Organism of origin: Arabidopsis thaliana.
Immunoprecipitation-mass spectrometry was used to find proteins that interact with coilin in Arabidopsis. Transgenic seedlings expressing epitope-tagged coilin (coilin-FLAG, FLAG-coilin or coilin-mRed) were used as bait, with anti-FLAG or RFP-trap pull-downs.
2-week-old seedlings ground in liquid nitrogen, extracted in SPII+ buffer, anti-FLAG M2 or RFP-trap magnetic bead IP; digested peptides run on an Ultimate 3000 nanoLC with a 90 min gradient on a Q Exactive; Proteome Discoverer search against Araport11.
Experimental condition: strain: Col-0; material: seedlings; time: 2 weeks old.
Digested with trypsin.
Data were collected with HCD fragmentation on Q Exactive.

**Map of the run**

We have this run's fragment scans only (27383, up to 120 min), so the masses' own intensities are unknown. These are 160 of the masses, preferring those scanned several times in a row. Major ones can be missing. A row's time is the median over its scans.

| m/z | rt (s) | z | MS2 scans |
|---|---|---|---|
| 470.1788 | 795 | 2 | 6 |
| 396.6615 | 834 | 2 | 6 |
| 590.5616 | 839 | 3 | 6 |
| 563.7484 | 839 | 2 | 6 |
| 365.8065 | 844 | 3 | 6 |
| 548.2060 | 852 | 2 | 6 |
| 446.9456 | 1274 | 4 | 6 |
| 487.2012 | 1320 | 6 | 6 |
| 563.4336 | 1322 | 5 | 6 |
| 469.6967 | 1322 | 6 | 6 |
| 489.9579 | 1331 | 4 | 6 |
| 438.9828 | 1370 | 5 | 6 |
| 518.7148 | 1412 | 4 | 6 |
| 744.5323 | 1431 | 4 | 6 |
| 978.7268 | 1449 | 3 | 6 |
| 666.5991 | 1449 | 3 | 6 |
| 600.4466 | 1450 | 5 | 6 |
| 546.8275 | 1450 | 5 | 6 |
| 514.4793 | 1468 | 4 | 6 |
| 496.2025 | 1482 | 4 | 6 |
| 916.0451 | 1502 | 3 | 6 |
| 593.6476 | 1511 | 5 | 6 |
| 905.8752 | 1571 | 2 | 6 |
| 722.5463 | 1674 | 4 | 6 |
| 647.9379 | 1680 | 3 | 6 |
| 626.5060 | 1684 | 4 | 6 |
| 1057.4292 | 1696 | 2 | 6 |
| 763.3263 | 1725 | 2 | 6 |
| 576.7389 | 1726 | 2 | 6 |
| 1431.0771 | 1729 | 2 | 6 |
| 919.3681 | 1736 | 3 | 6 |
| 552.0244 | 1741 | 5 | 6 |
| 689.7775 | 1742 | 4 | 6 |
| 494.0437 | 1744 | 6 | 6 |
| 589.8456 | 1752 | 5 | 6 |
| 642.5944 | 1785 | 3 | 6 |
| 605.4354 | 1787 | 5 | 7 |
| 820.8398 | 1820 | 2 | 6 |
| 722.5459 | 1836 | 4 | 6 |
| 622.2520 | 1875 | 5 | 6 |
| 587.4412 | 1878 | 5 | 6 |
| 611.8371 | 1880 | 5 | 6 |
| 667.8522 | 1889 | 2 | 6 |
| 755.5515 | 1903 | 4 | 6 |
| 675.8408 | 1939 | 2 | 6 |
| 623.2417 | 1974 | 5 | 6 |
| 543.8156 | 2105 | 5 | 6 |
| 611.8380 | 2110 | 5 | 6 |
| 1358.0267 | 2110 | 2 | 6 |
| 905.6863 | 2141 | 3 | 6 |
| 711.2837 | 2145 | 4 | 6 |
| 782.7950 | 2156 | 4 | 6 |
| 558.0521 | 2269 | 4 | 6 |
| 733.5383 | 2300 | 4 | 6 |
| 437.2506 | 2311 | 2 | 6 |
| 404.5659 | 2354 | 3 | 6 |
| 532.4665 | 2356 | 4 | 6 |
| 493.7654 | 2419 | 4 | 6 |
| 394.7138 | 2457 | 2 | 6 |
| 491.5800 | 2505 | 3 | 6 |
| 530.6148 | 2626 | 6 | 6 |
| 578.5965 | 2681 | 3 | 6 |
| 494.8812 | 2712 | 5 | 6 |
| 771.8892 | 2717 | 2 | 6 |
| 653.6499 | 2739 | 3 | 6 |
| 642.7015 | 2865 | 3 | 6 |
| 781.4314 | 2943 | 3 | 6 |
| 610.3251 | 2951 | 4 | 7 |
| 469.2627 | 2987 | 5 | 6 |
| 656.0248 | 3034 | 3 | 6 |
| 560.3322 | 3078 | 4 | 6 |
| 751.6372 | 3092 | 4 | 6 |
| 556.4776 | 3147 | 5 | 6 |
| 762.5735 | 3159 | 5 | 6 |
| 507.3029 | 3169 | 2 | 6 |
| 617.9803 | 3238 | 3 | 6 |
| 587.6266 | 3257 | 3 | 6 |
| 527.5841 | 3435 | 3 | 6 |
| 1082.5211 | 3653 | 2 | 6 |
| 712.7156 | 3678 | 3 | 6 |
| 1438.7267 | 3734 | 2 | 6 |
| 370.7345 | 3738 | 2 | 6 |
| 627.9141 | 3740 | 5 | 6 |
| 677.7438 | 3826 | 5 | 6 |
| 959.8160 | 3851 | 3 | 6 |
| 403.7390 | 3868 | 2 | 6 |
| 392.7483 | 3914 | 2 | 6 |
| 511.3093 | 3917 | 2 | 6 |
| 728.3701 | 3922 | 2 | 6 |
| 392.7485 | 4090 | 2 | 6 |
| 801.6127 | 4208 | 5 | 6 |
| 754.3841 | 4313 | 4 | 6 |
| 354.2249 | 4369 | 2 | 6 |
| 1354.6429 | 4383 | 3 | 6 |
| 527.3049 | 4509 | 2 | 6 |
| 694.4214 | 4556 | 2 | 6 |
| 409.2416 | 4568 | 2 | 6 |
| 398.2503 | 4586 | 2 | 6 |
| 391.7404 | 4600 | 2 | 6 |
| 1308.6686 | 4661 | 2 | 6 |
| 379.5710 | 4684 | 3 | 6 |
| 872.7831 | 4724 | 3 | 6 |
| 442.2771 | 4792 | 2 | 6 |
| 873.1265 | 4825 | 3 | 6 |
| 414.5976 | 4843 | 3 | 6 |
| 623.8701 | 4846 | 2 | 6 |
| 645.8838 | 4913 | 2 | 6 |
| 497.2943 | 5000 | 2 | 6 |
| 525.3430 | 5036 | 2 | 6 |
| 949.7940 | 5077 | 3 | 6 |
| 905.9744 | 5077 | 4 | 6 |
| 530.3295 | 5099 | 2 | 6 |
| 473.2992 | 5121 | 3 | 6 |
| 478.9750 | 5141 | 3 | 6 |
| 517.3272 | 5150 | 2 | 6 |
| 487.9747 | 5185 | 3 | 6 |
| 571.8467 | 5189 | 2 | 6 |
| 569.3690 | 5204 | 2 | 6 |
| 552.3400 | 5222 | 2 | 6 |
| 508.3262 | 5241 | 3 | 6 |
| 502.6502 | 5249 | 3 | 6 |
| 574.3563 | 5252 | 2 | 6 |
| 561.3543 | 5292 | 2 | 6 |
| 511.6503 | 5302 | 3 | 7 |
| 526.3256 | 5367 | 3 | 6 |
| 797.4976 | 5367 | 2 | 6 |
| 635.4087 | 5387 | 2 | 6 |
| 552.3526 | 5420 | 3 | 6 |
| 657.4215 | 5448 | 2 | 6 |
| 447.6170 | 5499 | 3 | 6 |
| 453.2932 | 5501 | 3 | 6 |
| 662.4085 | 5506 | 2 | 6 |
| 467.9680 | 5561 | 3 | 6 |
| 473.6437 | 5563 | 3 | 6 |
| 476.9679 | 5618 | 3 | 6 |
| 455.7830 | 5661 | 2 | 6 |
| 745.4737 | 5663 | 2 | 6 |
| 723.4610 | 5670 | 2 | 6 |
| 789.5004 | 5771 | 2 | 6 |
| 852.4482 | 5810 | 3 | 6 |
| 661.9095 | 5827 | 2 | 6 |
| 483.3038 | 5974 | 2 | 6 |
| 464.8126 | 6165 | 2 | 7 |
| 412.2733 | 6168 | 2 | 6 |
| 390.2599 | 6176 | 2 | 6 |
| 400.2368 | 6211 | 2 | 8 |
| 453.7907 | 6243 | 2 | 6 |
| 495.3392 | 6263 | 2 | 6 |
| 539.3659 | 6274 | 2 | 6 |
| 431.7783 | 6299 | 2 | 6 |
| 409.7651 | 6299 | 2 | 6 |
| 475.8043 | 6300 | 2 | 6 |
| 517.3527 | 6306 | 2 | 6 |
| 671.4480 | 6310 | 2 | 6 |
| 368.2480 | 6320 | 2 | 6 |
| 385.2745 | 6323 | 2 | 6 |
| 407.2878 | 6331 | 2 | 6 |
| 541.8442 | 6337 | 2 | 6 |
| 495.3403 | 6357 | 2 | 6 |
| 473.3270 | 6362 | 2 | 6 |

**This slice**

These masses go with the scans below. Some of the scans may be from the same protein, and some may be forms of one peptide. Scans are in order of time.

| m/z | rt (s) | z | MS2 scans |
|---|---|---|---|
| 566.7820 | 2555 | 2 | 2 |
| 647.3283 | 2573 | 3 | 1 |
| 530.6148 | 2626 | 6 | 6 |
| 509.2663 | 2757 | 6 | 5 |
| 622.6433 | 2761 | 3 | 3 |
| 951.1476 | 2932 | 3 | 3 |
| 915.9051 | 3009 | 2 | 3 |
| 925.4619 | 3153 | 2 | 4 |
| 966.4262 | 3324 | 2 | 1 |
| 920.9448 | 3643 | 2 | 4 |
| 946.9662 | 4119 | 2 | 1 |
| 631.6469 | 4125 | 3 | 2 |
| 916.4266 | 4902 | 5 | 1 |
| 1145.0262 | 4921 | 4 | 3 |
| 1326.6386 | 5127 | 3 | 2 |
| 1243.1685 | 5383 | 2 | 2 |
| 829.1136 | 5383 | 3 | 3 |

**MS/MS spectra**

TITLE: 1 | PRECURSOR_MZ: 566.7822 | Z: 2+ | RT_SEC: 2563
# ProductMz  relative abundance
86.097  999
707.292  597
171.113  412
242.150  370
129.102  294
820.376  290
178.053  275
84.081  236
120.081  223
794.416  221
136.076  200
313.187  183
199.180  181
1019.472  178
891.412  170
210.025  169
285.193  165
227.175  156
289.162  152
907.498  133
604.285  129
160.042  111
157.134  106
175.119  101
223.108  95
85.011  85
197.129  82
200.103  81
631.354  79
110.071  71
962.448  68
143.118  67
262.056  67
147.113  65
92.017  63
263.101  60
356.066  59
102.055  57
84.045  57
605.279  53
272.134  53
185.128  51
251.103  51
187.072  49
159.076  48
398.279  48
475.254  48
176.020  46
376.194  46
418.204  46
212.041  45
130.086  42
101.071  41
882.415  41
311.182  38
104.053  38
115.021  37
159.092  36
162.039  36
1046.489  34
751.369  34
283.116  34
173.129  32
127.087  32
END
Peaks accounted for:
y1 +R 175.119
y2 +N 289.162
y3 +E 418.204
y4 +W 604.285
y5 +C 707.292
y6 +I 820.376
y7 +A 891.412
y8 +A 962.448
y9 +G 1019.472
b2 +LG 171.113
b3 +A 242.150
b4 +A 313.187
y2-NH3 272.134
a2 143.118
a4 285.193
int AI-CO 157.134
int AI 185.128
int GAA 200.103
E-H2O immonium 84.045
L/I immonium 86.097
E immonium 102.055
W immonium 159.092
Proposed sequence: LGAAICWENR
Conf.: tentative
Alternative assignments: IGAAICWENR, tentative
Mass alone cannot separate the I and L versions.

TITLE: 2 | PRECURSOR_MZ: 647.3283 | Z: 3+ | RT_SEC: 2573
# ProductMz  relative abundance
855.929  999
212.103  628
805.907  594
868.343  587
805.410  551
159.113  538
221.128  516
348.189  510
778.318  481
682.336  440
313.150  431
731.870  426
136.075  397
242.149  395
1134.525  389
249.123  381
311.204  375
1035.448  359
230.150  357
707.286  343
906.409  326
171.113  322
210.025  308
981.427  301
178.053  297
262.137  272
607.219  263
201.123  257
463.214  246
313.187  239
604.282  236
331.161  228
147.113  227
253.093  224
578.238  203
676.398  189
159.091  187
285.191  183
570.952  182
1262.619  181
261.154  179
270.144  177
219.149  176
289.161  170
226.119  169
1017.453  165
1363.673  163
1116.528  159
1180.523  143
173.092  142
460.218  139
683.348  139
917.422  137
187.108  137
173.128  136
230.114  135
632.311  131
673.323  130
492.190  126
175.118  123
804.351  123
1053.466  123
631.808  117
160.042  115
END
Peaks accounted for:
y1 +K 147.113
y2 +N 261.154
y3 +S 348.189
y4 +D 463.214
y5 +D 578.238
y6 +E 707.286
y7 +A 778.318
y8 +K 906.409
y9 +E 1035.448
y10 +V 1134.525
y11 +K 1262.619
y11++ 631.808
y12 +T 1363.673
y12++ 682.336
y13++ +V 731.870
y14++ +F 805.410
y15++ +T 855.929
y15+++ 570.952
b2 +(carb)-SV 230.114
b3 +T 331.161
y9-H2O 1017.453
y10-H2O 1116.528
y12-H2O++ 673.323
b2-H2O 212.103
b3-H2O 313.150
b4-H2O 460.218
int VT-CO 173.128
int VT 201.123
int TF-CO 221.128
int TK 230.150
int TF 249.123
y11++ M+1 632.311
y14++ M+1 805.907
Proposed sequence: (carb)-SVTFVTKVEKAEDDSNK
Conf.: good

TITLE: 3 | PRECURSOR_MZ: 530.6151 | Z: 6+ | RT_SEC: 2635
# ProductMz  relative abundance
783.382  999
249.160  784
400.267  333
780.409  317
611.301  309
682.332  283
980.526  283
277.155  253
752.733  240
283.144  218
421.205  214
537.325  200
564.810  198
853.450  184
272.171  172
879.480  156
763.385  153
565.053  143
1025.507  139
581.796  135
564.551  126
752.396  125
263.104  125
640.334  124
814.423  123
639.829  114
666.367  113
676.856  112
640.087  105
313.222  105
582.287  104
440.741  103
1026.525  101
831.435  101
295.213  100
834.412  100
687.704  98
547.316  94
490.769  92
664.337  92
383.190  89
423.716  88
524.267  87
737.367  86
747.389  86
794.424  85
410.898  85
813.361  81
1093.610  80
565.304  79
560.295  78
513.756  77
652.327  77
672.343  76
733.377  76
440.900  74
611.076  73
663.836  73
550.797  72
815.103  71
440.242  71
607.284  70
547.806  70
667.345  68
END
Peaks accounted for:
y3 +PRK 400.267
y4 +H 537.325
y5 +E 666.367
y6 +N 780.409
y7 +V 879.480
y7++ 440.242
y8 +T 980.526
y8++ 490.769
y9 +L 1093.610
y9++ 547.316
y10+++ +H 410.898
y17+++ 687.704
y19+++ +GH 752.396
y21+++ +SV 814.423
b3 +AKL 313.222
y6-NH3 763.385
b3-H2O 295.213
y19+++ M+1 752.733
Proposed sequence: AKLYFDSVGHYSRPDVLHLTVNEHPRK
Conf.: firm

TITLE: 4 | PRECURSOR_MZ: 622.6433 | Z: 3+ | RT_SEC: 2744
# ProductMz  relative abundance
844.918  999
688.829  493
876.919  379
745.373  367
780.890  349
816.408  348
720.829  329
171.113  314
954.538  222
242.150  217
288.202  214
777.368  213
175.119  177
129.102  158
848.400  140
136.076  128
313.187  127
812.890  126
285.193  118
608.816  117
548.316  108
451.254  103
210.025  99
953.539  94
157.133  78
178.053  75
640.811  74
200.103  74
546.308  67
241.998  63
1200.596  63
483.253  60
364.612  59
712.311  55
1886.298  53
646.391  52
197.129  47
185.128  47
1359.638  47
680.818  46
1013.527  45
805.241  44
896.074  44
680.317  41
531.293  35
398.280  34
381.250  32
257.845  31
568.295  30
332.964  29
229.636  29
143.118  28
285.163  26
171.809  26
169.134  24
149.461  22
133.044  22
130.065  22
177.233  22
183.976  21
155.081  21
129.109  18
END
Peaks accounted for:
y1 +R 175.119
y4 +PLY 548.316
y7++ +NRM(ox) 483.253
y9++ +WE 640.811
y10++ +C(cam) 720.829
y11++ +I 777.368
y12++ +A 812.890
y13++ +A 848.400
y14++ +G 876.919
b2 +LG 171.113
b3 +A 242.150
b4 +A 313.187
y4-NH3 531.293
y7-CH4SO++ 451.254
y9-CH4SO++ 608.816
y10-CH4SO++ 688.829
y10-NH3++ 712.311
y11-CH4SO++ 745.373
y12-CH4SO++ 780.890
y13-CH4SO++ 816.408
y14-CH4SO++ 844.918
b6-H2O 568.295
a2 143.118
a4 285.193
int GAA 200.103
C(cam) immonium 133.044
Y immonium 136.076
Proposed sequence: LGAAIC(cam)WENRM(ox)PLYR
Conf.: tentative
Alternative assignments: IGAAIC(cam)WENRM(ox)PLYR, tentative
Mass alone cannot separate the I and L versions.

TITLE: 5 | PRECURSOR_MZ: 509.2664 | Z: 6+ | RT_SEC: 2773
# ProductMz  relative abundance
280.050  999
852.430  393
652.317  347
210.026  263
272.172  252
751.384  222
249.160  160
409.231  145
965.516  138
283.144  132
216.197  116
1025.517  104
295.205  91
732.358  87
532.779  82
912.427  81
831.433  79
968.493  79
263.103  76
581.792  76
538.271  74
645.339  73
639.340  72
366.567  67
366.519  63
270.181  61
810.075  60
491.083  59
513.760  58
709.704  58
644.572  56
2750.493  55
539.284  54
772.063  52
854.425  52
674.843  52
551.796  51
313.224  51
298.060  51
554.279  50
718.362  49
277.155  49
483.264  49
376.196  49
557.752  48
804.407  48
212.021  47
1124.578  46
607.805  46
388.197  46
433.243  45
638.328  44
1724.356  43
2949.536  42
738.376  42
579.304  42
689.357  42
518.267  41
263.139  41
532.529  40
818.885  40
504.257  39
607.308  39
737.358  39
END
Compared with scan 3, this peptide measures about 128.09 Da lighter. The peaks in common include that scan's b3. Shifted by that mass: scan 3's y3 to 272.172 (y2 here), y4 to 409.231 (y3 here), y5 to 538.271 (y4 here), y6 to 652.317 (y5 here), y7 to 751.384 (y6 here).
Peaks accounted for:
y2 +PR 272.172
y3 +H 409.231
y4 +E 538.271
y5 +N 652.317
y6 +V 751.384
y6++ 376.196
y7 +T 852.430
y8 +L 965.516
y8++ 483.264
y9++ +H 551.796
y18+++ 709.704
y21+++ +DSV 810.075
b3 +AKL 313.224
b6 +YFD 738.376
int YSRP 504.257
Proposed sequence: AKLYFDSVGHYSRPDVLHLTVNEHPR
Conf.: good

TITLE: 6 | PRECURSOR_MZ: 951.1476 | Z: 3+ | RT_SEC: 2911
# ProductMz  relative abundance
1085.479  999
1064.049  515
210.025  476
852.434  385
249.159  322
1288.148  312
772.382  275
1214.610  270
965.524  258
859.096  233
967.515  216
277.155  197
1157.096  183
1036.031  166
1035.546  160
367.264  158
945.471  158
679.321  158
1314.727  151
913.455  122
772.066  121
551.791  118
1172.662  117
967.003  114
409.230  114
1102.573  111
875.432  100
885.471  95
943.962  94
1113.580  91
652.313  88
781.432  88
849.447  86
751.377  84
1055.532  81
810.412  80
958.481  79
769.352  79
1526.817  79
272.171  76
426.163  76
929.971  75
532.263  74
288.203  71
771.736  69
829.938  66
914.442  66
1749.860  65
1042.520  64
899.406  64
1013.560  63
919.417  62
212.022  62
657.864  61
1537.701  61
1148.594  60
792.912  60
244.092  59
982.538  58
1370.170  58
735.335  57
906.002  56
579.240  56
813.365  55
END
Relative to scan 5, this peptide measures about 199.13 Da lighter. Recurring here: that scan's y2, y3, y5, y6, y7, y8 and y9++.
Peaks accounted for:
y2 +PR 272.171
y3 +H 409.230
y5 +NE 652.313
y6 +V 751.377
y7 +T 852.434
y8 +L 965.524
y9 +H 1102.573
y9++ 551.791
y11 +VL 1314.727
y11++ 657.864
y13 +PD 1526.817
y15++ +SR 885.471
y16++ +Y 967.003
y17++ +H 1035.546
y18++ +G 1064.049
y19++ +V 1113.580
y20++ +S 1157.096
y21++ +D 1214.610
y22++ +F 1288.148
y22+++ 859.096
y23+++ +Y 913.455
b2 +LY 277.155
b8 919.417
b13 1537.701
b13++ 769.352
b15 +VL 1749.860
b15++ 875.432
b16++ +H 943.962
y16-NH3++ 958.481
y18-NH3++ 1055.532
b18-NH3++ 1042.520
b20-H2O++ 1148.594
a2 249.159
parent-NH3+++ 945.471
int NE 244.092
int YFD 426.163
Proposed sequence: LYFDSVGHYSRPDVLHLTVNEHPR
Conf.: firm

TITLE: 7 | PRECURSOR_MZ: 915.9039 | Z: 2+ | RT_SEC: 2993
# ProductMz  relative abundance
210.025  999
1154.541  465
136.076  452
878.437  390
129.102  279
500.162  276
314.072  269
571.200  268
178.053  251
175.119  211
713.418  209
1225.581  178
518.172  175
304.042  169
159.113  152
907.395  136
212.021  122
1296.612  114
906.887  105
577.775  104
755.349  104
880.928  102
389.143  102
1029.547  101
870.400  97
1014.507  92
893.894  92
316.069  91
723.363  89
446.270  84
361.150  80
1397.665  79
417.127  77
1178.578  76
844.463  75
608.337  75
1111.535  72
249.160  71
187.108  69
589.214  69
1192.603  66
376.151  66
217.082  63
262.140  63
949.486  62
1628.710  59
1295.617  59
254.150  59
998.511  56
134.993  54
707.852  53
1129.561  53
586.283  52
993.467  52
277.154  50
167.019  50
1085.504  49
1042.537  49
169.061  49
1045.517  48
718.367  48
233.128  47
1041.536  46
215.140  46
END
Peaks accounted for:
y1 +R 175.119
y6 755.349
y9++ +PYR 586.283
y12++ +TAA 707.852
b2 +C(pyrocam)C(cam) 304.042
b3 +I 417.127
b4 +T 518.172
b5 +A 589.214
y9-NH3 1154.541
y9-NH3++ 577.775
y10-NH3 1225.581
y11-H2O 1295.617
y11-NH3 1296.612
y12-NH3 1397.665
b4-H2O 500.162
b5-H2O 571.200
parent-H2O++ 906.887
parent-NH3++ 907.395
Y immonium 136.076
Proposed sequence: C(pyrocam)C(cam)ITAAPYRGISC(cam)YR
Conf.: good

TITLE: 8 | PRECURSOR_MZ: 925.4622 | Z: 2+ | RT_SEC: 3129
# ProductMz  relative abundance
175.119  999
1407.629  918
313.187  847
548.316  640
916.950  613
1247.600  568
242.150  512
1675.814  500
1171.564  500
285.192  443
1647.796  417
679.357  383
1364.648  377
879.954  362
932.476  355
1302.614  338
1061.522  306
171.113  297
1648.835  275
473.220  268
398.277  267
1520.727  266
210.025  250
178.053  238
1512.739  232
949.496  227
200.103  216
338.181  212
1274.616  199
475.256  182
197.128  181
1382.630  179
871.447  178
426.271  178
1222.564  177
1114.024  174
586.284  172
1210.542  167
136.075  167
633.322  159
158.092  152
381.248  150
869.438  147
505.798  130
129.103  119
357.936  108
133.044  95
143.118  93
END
Peaks accounted for:
y1 +R 175.119
y2 +Y 338.181
y4 +PL 548.316
y5 +M 679.357
y7 +NR 949.496
y7++ 475.256
b2 +LG 171.113
b3 +A 242.150
b4 +A 313.187
b5 +I 426.271
b10 1171.564
b10++ 586.284
b11 +M 1302.614
b13 +PL 1512.739
b14 +Y 1675.814
y1-NH3 158.092
y7-NH3 932.476
y8-NH3 1061.522
y9-NH3 1247.600
y10-NH3 1407.629
y11-NH3 1520.727
b12-NH3 1382.630
a2 143.118
a4 285.192
a5 398.277
a11 1274.616
parent-NH3++ 916.950
int GAA 200.103
C(cam) immonium 133.044
Y immonium 136.075
Proposed sequence: LGAAIC(cam)WENRMPLYR
Conf.: tentative
Alternative assignments: IGAAIC(cam)WENRMPLYR, tentative
Mass alone cannot separate the I and L versions.

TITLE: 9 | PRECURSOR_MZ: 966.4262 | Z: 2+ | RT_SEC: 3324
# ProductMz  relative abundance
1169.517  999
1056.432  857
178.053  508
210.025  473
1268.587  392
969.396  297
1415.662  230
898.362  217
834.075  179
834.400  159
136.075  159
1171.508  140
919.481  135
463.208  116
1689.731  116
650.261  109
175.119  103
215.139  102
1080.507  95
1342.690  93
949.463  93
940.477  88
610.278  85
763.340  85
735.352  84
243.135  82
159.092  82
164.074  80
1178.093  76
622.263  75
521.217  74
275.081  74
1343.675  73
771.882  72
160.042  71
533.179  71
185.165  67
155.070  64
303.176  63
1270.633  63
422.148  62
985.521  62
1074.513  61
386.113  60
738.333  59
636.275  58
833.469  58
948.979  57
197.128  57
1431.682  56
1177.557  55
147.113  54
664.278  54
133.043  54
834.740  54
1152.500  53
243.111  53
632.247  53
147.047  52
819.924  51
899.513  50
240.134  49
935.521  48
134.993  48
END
Peaks accounted for:
y1 +R 175.119
y2 +Q 303.176
y3 +C(cam) 463.208
y4 +F 610.278
y5 +Q 738.333
y6 +C(cam) 898.362
y7 +A 969.396
y8 +S 1056.432
y9 +L 1169.517
y10 +V 1268.587
y11 +F 1415.662
y14 +GGC(cam) 1689.731
b2 +IE 243.135
b6 664.278
b7 +V 763.340
y9-NH3 1152.500
a2 215.139
a7 735.352
int GGC(cam) 275.081
int GGC(cam)F 422.148
C(cam) immonium 133.043
Proposed sequence: IEGGC(cam)FVLSAC(cam)QFC(cam)QR
Conf.: firm

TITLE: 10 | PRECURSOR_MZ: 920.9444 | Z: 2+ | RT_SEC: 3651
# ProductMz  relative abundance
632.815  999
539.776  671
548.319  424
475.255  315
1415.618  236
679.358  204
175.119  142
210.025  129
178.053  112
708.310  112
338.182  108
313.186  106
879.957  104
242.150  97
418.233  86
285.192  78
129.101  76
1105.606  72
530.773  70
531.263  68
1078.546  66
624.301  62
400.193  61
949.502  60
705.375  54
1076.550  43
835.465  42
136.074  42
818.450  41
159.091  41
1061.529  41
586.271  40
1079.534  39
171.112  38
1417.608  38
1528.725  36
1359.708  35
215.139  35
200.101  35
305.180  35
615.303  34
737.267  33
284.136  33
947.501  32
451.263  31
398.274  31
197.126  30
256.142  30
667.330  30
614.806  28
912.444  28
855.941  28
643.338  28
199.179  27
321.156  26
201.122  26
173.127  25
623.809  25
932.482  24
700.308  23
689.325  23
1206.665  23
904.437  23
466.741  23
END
Peaks accounted for:
y1 +R 175.119
y2 +Y 338.182
y3 +L 451.263
y4 +P 548.319
y5 +M 679.358
y6 +R 835.465
y7 +N 949.502
y7++ 475.255
y8 +E 1078.546
y8++ 539.776
y9++ +W 632.815
y10 +C(triox) 1415.618
y10++ 708.310
b2 +LG 171.112
b3 +A 242.150
b4 +A 313.186
y2-NH3 321.156
y7-NH3 932.482
y7-NH3++ 466.741
y8-H2O++ 530.773
y8-NH3++ 531.263
y9-H2O++ 623.809
y9-NH3++ 624.301
a4 285.192
int GAA 200.101
int ENR 400.193
int WENR 586.271
Y immonium 136.074
W immonium 159.091
Proposed sequence: LGAAIC(triox)WENRMPLYR
Conf.: tentative
Alternative assignments: IGAAIC(triox)WENRMPLYR, tentative
Mass alone cannot separate the I and L versions.

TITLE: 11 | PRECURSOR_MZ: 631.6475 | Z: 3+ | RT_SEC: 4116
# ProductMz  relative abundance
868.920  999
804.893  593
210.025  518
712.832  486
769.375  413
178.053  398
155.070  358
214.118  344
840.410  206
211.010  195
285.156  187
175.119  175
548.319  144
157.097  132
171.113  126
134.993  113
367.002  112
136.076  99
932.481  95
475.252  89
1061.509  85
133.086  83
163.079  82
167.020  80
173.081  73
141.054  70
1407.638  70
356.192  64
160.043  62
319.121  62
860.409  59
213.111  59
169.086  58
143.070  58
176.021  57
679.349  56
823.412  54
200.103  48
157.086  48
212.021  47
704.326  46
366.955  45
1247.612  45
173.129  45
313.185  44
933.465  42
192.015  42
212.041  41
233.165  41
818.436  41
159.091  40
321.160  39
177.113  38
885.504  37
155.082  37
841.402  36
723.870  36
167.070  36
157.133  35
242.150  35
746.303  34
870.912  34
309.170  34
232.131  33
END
Peaks accounted for:
y1 +R 175.119
y4 +PLY 548.319
y7++ +NRM 475.252
y10++ +C(cam)WE 712.832
y11++ +I 769.375
y12++ +A 804.893
y13++ +A 840.410
y14++ +G 868.920
b1 +(carb)-L 157.097
b2 +G 214.118
b3 +A 285.156
b4 +A 356.192
y6-NH3 818.436
y7-NH3 932.481
y8-NH3 1061.509
y10-NH3 1407.638
y14-NH3++ 860.409
int GAA 200.103
int GAAI 313.185
Y immonium 136.076
W immonium 159.091
Proposed sequence: (carb)-LGAAIC(cam)WENRMPLYR
Conf.: tentative
Alternative assignments: (carb)-IGAAIC(cam)WENRMPLYR, tentative
Mass alone cannot separate the I and L versions.

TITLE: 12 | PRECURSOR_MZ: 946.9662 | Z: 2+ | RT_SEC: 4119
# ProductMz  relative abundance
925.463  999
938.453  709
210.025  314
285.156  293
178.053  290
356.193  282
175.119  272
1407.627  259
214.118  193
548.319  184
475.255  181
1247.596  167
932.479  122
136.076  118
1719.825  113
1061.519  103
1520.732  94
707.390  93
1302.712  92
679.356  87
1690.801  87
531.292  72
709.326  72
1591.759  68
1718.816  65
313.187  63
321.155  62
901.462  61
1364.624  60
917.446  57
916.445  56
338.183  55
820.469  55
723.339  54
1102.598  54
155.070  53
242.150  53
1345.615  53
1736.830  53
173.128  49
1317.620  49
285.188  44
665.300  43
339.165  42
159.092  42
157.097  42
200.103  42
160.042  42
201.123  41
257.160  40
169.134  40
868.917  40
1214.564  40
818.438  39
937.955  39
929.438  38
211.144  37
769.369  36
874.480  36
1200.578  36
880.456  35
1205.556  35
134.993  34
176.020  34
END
Peaks accounted for:
y1 +R 175.119
y2 +Y 338.183
y4 +PL 548.319
y5 +M 679.356
y7++ +NR 475.255
y11++ 769.369
y14 +GAA 1736.830
y14++ 868.917
b1 +(carb)-L 157.097
b2 +G 214.118
b3 +A 285.156
b4 +A 356.193
b10 1214.564
b11 +M 1345.615
b14 +PLY 1718.816
y2-NH3 321.155
y4-NH3 531.292
y6-NH3 818.438
y7-NH3 932.479
y8-NH3 1061.519
y9-NH3 1247.596
y10-NH3 1407.627
y12-NH3 1591.759
y14-NH3 1719.825
a3 257.160
a11 1317.620
parent-H2O++ 937.955
parent-NH3++ 938.453
int GAA 200.103
int PL 211.144
int GAAI 313.187
Y immonium 136.076
W immonium 159.092
Proposed sequence: (carb)-LGAAIC(cam)WENRMPLYR
Conf.: tentative
Alternative assignments: (carb)-IGAAIC(cam)WENRMPLYR, tentative
Mass alone cannot separate the I and L versions.

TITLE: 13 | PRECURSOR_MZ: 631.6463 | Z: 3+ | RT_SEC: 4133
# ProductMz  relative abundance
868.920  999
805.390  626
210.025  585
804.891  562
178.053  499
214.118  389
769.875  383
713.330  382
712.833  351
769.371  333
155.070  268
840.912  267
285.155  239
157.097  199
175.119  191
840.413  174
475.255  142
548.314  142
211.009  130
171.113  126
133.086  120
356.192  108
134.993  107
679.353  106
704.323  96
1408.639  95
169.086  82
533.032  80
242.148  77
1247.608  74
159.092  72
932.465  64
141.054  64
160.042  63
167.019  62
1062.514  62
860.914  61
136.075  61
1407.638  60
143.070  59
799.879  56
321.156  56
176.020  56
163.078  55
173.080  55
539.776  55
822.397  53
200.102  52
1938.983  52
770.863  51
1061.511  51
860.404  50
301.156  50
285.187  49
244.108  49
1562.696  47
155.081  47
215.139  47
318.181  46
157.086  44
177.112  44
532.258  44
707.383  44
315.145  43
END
Peaks accounted for:
y1 +R 175.119
y4 +PLY 548.314
y5 +M 679.353
y7++ +NR 475.255
y8++ +E 539.776
y10++ +C(cam)W 712.833
y11++ +I 769.371
y12++ +A 804.891
y13++ +A 840.413
y14++ +G 868.920
b1 +(carb)-L 157.097
b2 +G 214.118
b3 +A 285.155
b4 +A 356.192
y2-NH3 321.156
y8-NH3 1061.511
y9-NH3 1247.608
y10-NH3 1407.638
y10-NH3++ 704.323
y14-NH3++ 860.404
int GAA 200.102
Y immonium 136.075
W immonium 159.092
y10++ M+1 713.330
y11++ M+1 769.875
y12++ M+1 805.390
y13++ M+1 840.912
y8-NH3 M+1 1062.514
y10-NH3 M+1 1408.639
Proposed sequence: (carb)-LGAAIC(cam)WENRMPLYR
Conf.: tentative
Alternative assignments: (carb)-IGAAIC(cam)WENRMPLYR, tentative
Mass alone cannot separate the I and L versions.

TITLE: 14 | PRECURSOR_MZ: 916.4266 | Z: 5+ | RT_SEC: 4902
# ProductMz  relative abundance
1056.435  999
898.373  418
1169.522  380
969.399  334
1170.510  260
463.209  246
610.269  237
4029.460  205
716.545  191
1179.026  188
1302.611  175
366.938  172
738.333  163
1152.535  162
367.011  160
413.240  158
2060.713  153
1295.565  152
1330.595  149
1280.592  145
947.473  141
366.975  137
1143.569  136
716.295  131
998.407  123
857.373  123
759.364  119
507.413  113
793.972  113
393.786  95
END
Peaks accounted for:
y3 +C(cam)QR 463.209
y4 +F 610.269
y5 +Q 738.333
y6 +C(cam) 898.373
y7 +A 969.399
y8 +S 1056.435
y9 +L 1169.522
b4 413.240
b35+++ 1280.592
Proposed sequence: GIELYC(cam)APTADGSKEWQSSMLHIAIEGGC(cam)FVLSAC(cam)QFC(cam)QR picked at isotope +1
Conf.: tentative

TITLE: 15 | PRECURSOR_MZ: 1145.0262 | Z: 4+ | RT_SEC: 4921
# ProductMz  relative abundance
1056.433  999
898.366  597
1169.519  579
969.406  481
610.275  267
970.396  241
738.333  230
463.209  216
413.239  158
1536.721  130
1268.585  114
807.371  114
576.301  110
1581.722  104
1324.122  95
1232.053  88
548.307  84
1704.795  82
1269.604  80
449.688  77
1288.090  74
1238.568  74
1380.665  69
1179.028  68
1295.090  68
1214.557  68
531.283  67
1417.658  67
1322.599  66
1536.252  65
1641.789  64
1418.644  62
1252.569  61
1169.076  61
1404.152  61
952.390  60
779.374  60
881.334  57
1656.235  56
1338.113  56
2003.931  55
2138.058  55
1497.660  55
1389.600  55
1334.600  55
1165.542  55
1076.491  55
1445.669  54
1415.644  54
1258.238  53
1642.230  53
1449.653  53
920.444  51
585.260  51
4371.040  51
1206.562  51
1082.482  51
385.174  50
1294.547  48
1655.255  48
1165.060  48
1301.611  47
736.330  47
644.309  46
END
Compared with scan 9, the neutral mass is about 2645.24 Da heavier. Shared peaks include scan 9's y4, y5, y6, y7, y8, y9, y10 and y11.
Peaks accounted for:
y3 +C(cam)QR 463.209
y4 +F 610.275
y5 +Q 738.333
y6 +C(cam) 898.366
y6++ 449.688
y7 +A 969.406
y8 +S 1056.433
y9 +L 1169.519
y9++ 585.260
y10 +V 1268.585
y11 +F 1415.644
y35+++ 1334.600
b4 413.239
b5 +Y 576.301
b6 +C(cam) 736.330
b7 +A 807.371
b23++ 1288.090
b25+++ +AI 920.444
b29++ 1581.722
b30++ +F 1655.255
b31++ +V 1704.795
y6-NH3 881.334
b14-H2O 1445.669
a5 548.307
a7 779.374
int PTAD 385.174
Proposed sequence: GIELYC(cam)APTADGSKEWQSSMLHIAIEGGC(cam)FVLSAC(cam)QFC(cam)QR
Conf.: good

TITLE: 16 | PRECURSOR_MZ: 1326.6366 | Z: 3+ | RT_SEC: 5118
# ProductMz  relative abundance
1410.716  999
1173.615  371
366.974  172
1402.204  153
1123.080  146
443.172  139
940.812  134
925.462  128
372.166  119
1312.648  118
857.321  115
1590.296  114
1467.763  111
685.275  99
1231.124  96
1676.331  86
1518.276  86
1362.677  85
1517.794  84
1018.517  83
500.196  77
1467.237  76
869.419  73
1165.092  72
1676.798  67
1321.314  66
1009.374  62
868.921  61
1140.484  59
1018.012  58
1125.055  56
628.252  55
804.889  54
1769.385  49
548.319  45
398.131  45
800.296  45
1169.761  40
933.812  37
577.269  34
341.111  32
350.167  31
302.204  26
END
Peaks accounted for:
y4 548.319
y12++ 804.889
y14++ +GA 868.921
y15++ +L 925.462
y17++ +GK 1018.012
y19++ +PI 1123.080
y20++ +T 1173.615
y21++ +D 1231.124
y22++ +Y 1312.648
y24++ +PV 1410.716
y25++ +I 1467.237
y26++ +T 1517.794
b3 +C(pyrocam)IW 443.172
b4 +G 500.196
b5 +Q 628.252
b6 +G 685.275
b7 +D 800.296
b8 +G 857.321
y20-NH3++ 1165.092
y24-NH3++ 1402.204
b11-H2O 1140.484
int WGQ 372.166
y14++ M+1 869.419
y17++ M+1 1018.517
Proposed sequence: C(pyrocam)IWGQGDGSTIPVYDTPIGKLGAAIC(cam)WENRMPLYR
Conf.: speculative
Alternative assignments: C(pyrocam)IWGQGDGSTIPVYDTPIGKIGAAIC(cam)WENRMPLYR, speculative
Mass alone cannot separate the I and L versions.

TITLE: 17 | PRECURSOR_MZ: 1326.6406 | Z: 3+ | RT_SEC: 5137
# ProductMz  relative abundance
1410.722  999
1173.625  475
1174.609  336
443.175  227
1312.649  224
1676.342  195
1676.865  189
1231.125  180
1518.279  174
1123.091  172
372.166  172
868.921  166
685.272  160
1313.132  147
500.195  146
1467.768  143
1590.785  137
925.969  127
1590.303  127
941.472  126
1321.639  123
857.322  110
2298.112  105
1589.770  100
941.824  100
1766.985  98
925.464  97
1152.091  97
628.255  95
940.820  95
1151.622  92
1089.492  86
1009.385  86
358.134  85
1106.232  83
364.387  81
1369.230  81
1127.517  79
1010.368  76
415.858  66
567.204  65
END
Peaks accounted for:
y14++ 868.921
y15++ +L 925.464
y19++ 1123.091
y20++ +T 1173.625
y21++ +D 1231.125
y22++ +Y 1312.649
y24++ +PV 1410.722
b3 +C(pyrocam)IW 443.175
b4 +G 500.195
b5 +Q 628.255
b6 +G 685.272
b8 +DG 857.322
int GQGD 358.134
int WGQ 372.166
y15++ M+1 925.969
Proposed sequence: C(pyrocam)IWGQGDGSTIPVYDTPIGKLGAAIC(cam)WENRMPLYR
Conf.: speculative
Alternative assignments: C(pyrocam)IWGQGDGSTIPVYDTPIGKIGAAIC(cam)WENRMPLYR, speculative
Mass alone cannot separate the I and L versions.

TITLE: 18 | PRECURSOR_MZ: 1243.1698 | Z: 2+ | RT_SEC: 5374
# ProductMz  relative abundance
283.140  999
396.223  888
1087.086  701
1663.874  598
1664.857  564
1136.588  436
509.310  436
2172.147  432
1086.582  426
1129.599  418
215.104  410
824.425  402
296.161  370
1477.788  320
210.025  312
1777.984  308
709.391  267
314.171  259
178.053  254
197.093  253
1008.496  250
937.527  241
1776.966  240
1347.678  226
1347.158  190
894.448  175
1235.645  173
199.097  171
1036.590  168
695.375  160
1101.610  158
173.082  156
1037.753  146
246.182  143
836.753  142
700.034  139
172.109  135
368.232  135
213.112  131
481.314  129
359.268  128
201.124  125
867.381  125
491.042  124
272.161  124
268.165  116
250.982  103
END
Peaks accounted for:
y2 +VK 246.182
y3 +L 359.268
y7 894.448
y8 +N 1008.496
y9 +K 1136.588
y10 +V 1235.645
y12 +EI 1477.788
y13 +W 1663.874
y14 +I 1776.966
y18 2172.147
y18++ 1086.582
b2 +(ac)-AT 215.104
b3 +V 314.171
b7 709.391
b2-H2O 197.093
b3-H2O 296.161
int PGQ 283.140
int PGQL 396.223
int PGQLI 509.310
y18++ M+1 1087.086
y14 M+1 1777.984
Proposed sequence: (ac)-ATVPGQLIWEIVKNNNC(cam)FLVK
Conf.: firm

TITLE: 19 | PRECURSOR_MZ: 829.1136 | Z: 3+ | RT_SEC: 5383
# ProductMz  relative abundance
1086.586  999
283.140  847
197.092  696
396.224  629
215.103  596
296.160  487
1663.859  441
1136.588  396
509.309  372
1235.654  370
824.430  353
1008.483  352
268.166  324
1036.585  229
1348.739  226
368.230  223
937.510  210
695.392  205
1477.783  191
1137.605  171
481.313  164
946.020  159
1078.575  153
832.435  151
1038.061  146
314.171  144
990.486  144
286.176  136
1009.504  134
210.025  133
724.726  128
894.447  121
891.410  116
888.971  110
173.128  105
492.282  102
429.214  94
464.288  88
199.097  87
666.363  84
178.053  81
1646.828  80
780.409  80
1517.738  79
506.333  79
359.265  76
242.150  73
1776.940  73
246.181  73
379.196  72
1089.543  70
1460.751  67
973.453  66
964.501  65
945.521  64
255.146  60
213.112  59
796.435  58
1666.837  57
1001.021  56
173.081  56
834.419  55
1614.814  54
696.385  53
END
Same neutral mass as scan 18, in a different charge state and at about the same time. Recurring here: that scan's y7, y8, y9, y10, y12, y13, y14 and y18++.
Peaks accounted for:
y2 +VK 246.181
y3 +L 359.265
y4 +F 506.333
y5 +C(cam) 666.363
y6 +N 780.409
y7 +N 894.447
y8 +N 1008.483
y9 +K 1136.588
y10 +V 1235.654
y11 +I 1348.739
y12 +E 1477.783
y13 +W 1663.859
y13++ 832.435
y14 +I 1776.940
y14++ 888.971
y15++ +L 945.521
y17++ +GQ 1038.061
y18++ +P 1086.586
y18+++ 724.726
b2 +(ac)-AT 215.103
b3 +V 314.171
b10 1137.605
b14++ 796.435
y12-NH3 1460.751
y13-NH3 1646.828
y16-NH3++ 1001.021
b2-H2O 197.092
b3-H2O 296.160
a3 286.176
int QL 242.150
int PGQ 283.140
int PGQL 396.224
int IWE 429.214
int PGQLI 509.309
int PGQLIW 695.392
Proposed sequence: (ac)-ATVPGQLIWEIVKNNNC(cam)FLVK
Conf.: firm

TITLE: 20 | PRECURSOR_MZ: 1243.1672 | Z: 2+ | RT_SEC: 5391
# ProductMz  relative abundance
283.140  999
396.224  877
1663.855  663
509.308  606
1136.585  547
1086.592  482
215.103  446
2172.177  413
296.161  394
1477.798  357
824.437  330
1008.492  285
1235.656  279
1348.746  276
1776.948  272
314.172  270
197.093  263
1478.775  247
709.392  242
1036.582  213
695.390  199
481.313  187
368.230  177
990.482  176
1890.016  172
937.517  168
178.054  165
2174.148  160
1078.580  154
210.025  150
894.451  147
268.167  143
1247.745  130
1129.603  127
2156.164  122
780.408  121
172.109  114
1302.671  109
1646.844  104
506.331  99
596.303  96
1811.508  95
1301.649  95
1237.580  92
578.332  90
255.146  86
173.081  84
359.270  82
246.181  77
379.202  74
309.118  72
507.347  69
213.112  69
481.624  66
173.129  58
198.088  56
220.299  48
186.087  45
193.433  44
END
Same neutral mass as scan 19, at another charge and at about the same time. The peaks in common include that scan's y8, y9, y10, y11, y12, y13, y14 and y18++.
Peaks accounted for:
y2 +VK 246.181
y3 +L 359.270
y4 +F 506.331
y6 +NC(cam) 780.408
y7 +N 894.451
y8 +N 1008.492
y9 +K 1136.585
y10 +V 1235.656
y11 +I 1348.746
y12 +E 1477.798
y13 +W 1663.855
y14 +I 1776.948
y15 +L 1890.016
y18 +PGQ 2172.177
y18++ 1086.592
b2 +(ac)-AT 215.103
b3 +V 314.172
b6 +PGQ 596.303
b7 +L 709.392
y13-NH3 1646.844
b2-H2O 197.093
b3-H2O 296.161
int GQ 186.087
int PGQ 283.140
int PGQL 396.224
int PGQLI 509.308
int PGQLIW 695.390
Proposed sequence: (ac)-ATVPGQLIWEIVKNNNC(cam)FLVK
Conf.: firm

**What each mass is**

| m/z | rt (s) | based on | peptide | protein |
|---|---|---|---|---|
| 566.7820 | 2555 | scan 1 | LGAAICWENR (I or L uncertain) | NIT1 (or a close relative) |
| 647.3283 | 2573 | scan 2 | (carb)-SVTFVTKVEKAEDDSNK | NIT1 |
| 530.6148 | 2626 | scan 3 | AKLYFDSVGHYSRPDVLHLTVNEHPRK | NIT1 |
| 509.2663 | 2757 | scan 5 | AKLYFDSVGHYSRPDVLHLTVNEHPR | NIT1 |
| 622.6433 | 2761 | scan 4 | LGAAIC(cam)WENRM(ox)PLYR (I or L uncertain) | NIT1 (or a close relative) |
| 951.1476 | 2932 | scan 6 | LYFDSVGHYSRPDVLHLTVNEHPR | NIT1 |
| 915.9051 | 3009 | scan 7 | C(pyrocam)C(cam)ITAAPYRGISC(cam)YR | - |
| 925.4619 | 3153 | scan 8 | LGAAIC(cam)WENRMPLYR (I or L uncertain) | NIT1 (or a close relative) |
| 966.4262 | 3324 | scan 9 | IEGGC(cam)FVLSAC(cam)QFC(cam)QR | NIT1 |
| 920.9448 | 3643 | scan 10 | LGAAIC(triox)WENRMPLYR (I or L uncertain) | NIT1 (or a close relative) |
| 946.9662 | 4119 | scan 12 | (carb)-LGAAIC(cam)WENRMPLYR (I or L uncertain) | NIT1 (or a close relative) |
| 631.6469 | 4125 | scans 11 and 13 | (carb)-LGAAIC(cam)WENRMPLYR (I or L uncertain) | NIT1 (or a close relative) |
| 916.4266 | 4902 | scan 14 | GIELYC(cam)APTADGSKEWQSSMLHIAIEGGC(cam)FVLSAC(cam)QFC(cam)QR picked at isotope +1 (uncertain) | NIT1, if the peptide is right |
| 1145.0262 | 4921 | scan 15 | GIELYC(cam)APTADGSKEWQSSMLHIAIEGGC(cam)FVLSAC(cam)QFC(cam)QR | NIT1 |
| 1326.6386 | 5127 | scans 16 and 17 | C(pyrocam)IWGQGDGSTIPVYDTPIGKLGAAIC(cam)WENRMPLYR (only a guess) | NIT1 (or a close relative), if the peptide is right |
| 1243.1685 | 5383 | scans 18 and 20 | (ac)-ATVPGQLIWEIVKNNNC(cam)FLVK | RPL28A |
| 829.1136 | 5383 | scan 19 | (ac)-ATVPGQLIWEIVKNNNC(cam)FLVK | RPL28A |

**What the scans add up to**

- Scans 1, 2, 3, 4, 5, 6, 8, 9, 10, 11, 12, 13 and 15: 8 peptides of Nitrilase 1 (NIT1, P32961). These scans cover residues 181-195, 202-241 and 303-346 of its 346 residues. 2 of the peptides could also come from a close relative. Scans 14, 16 and 17 may belong here too.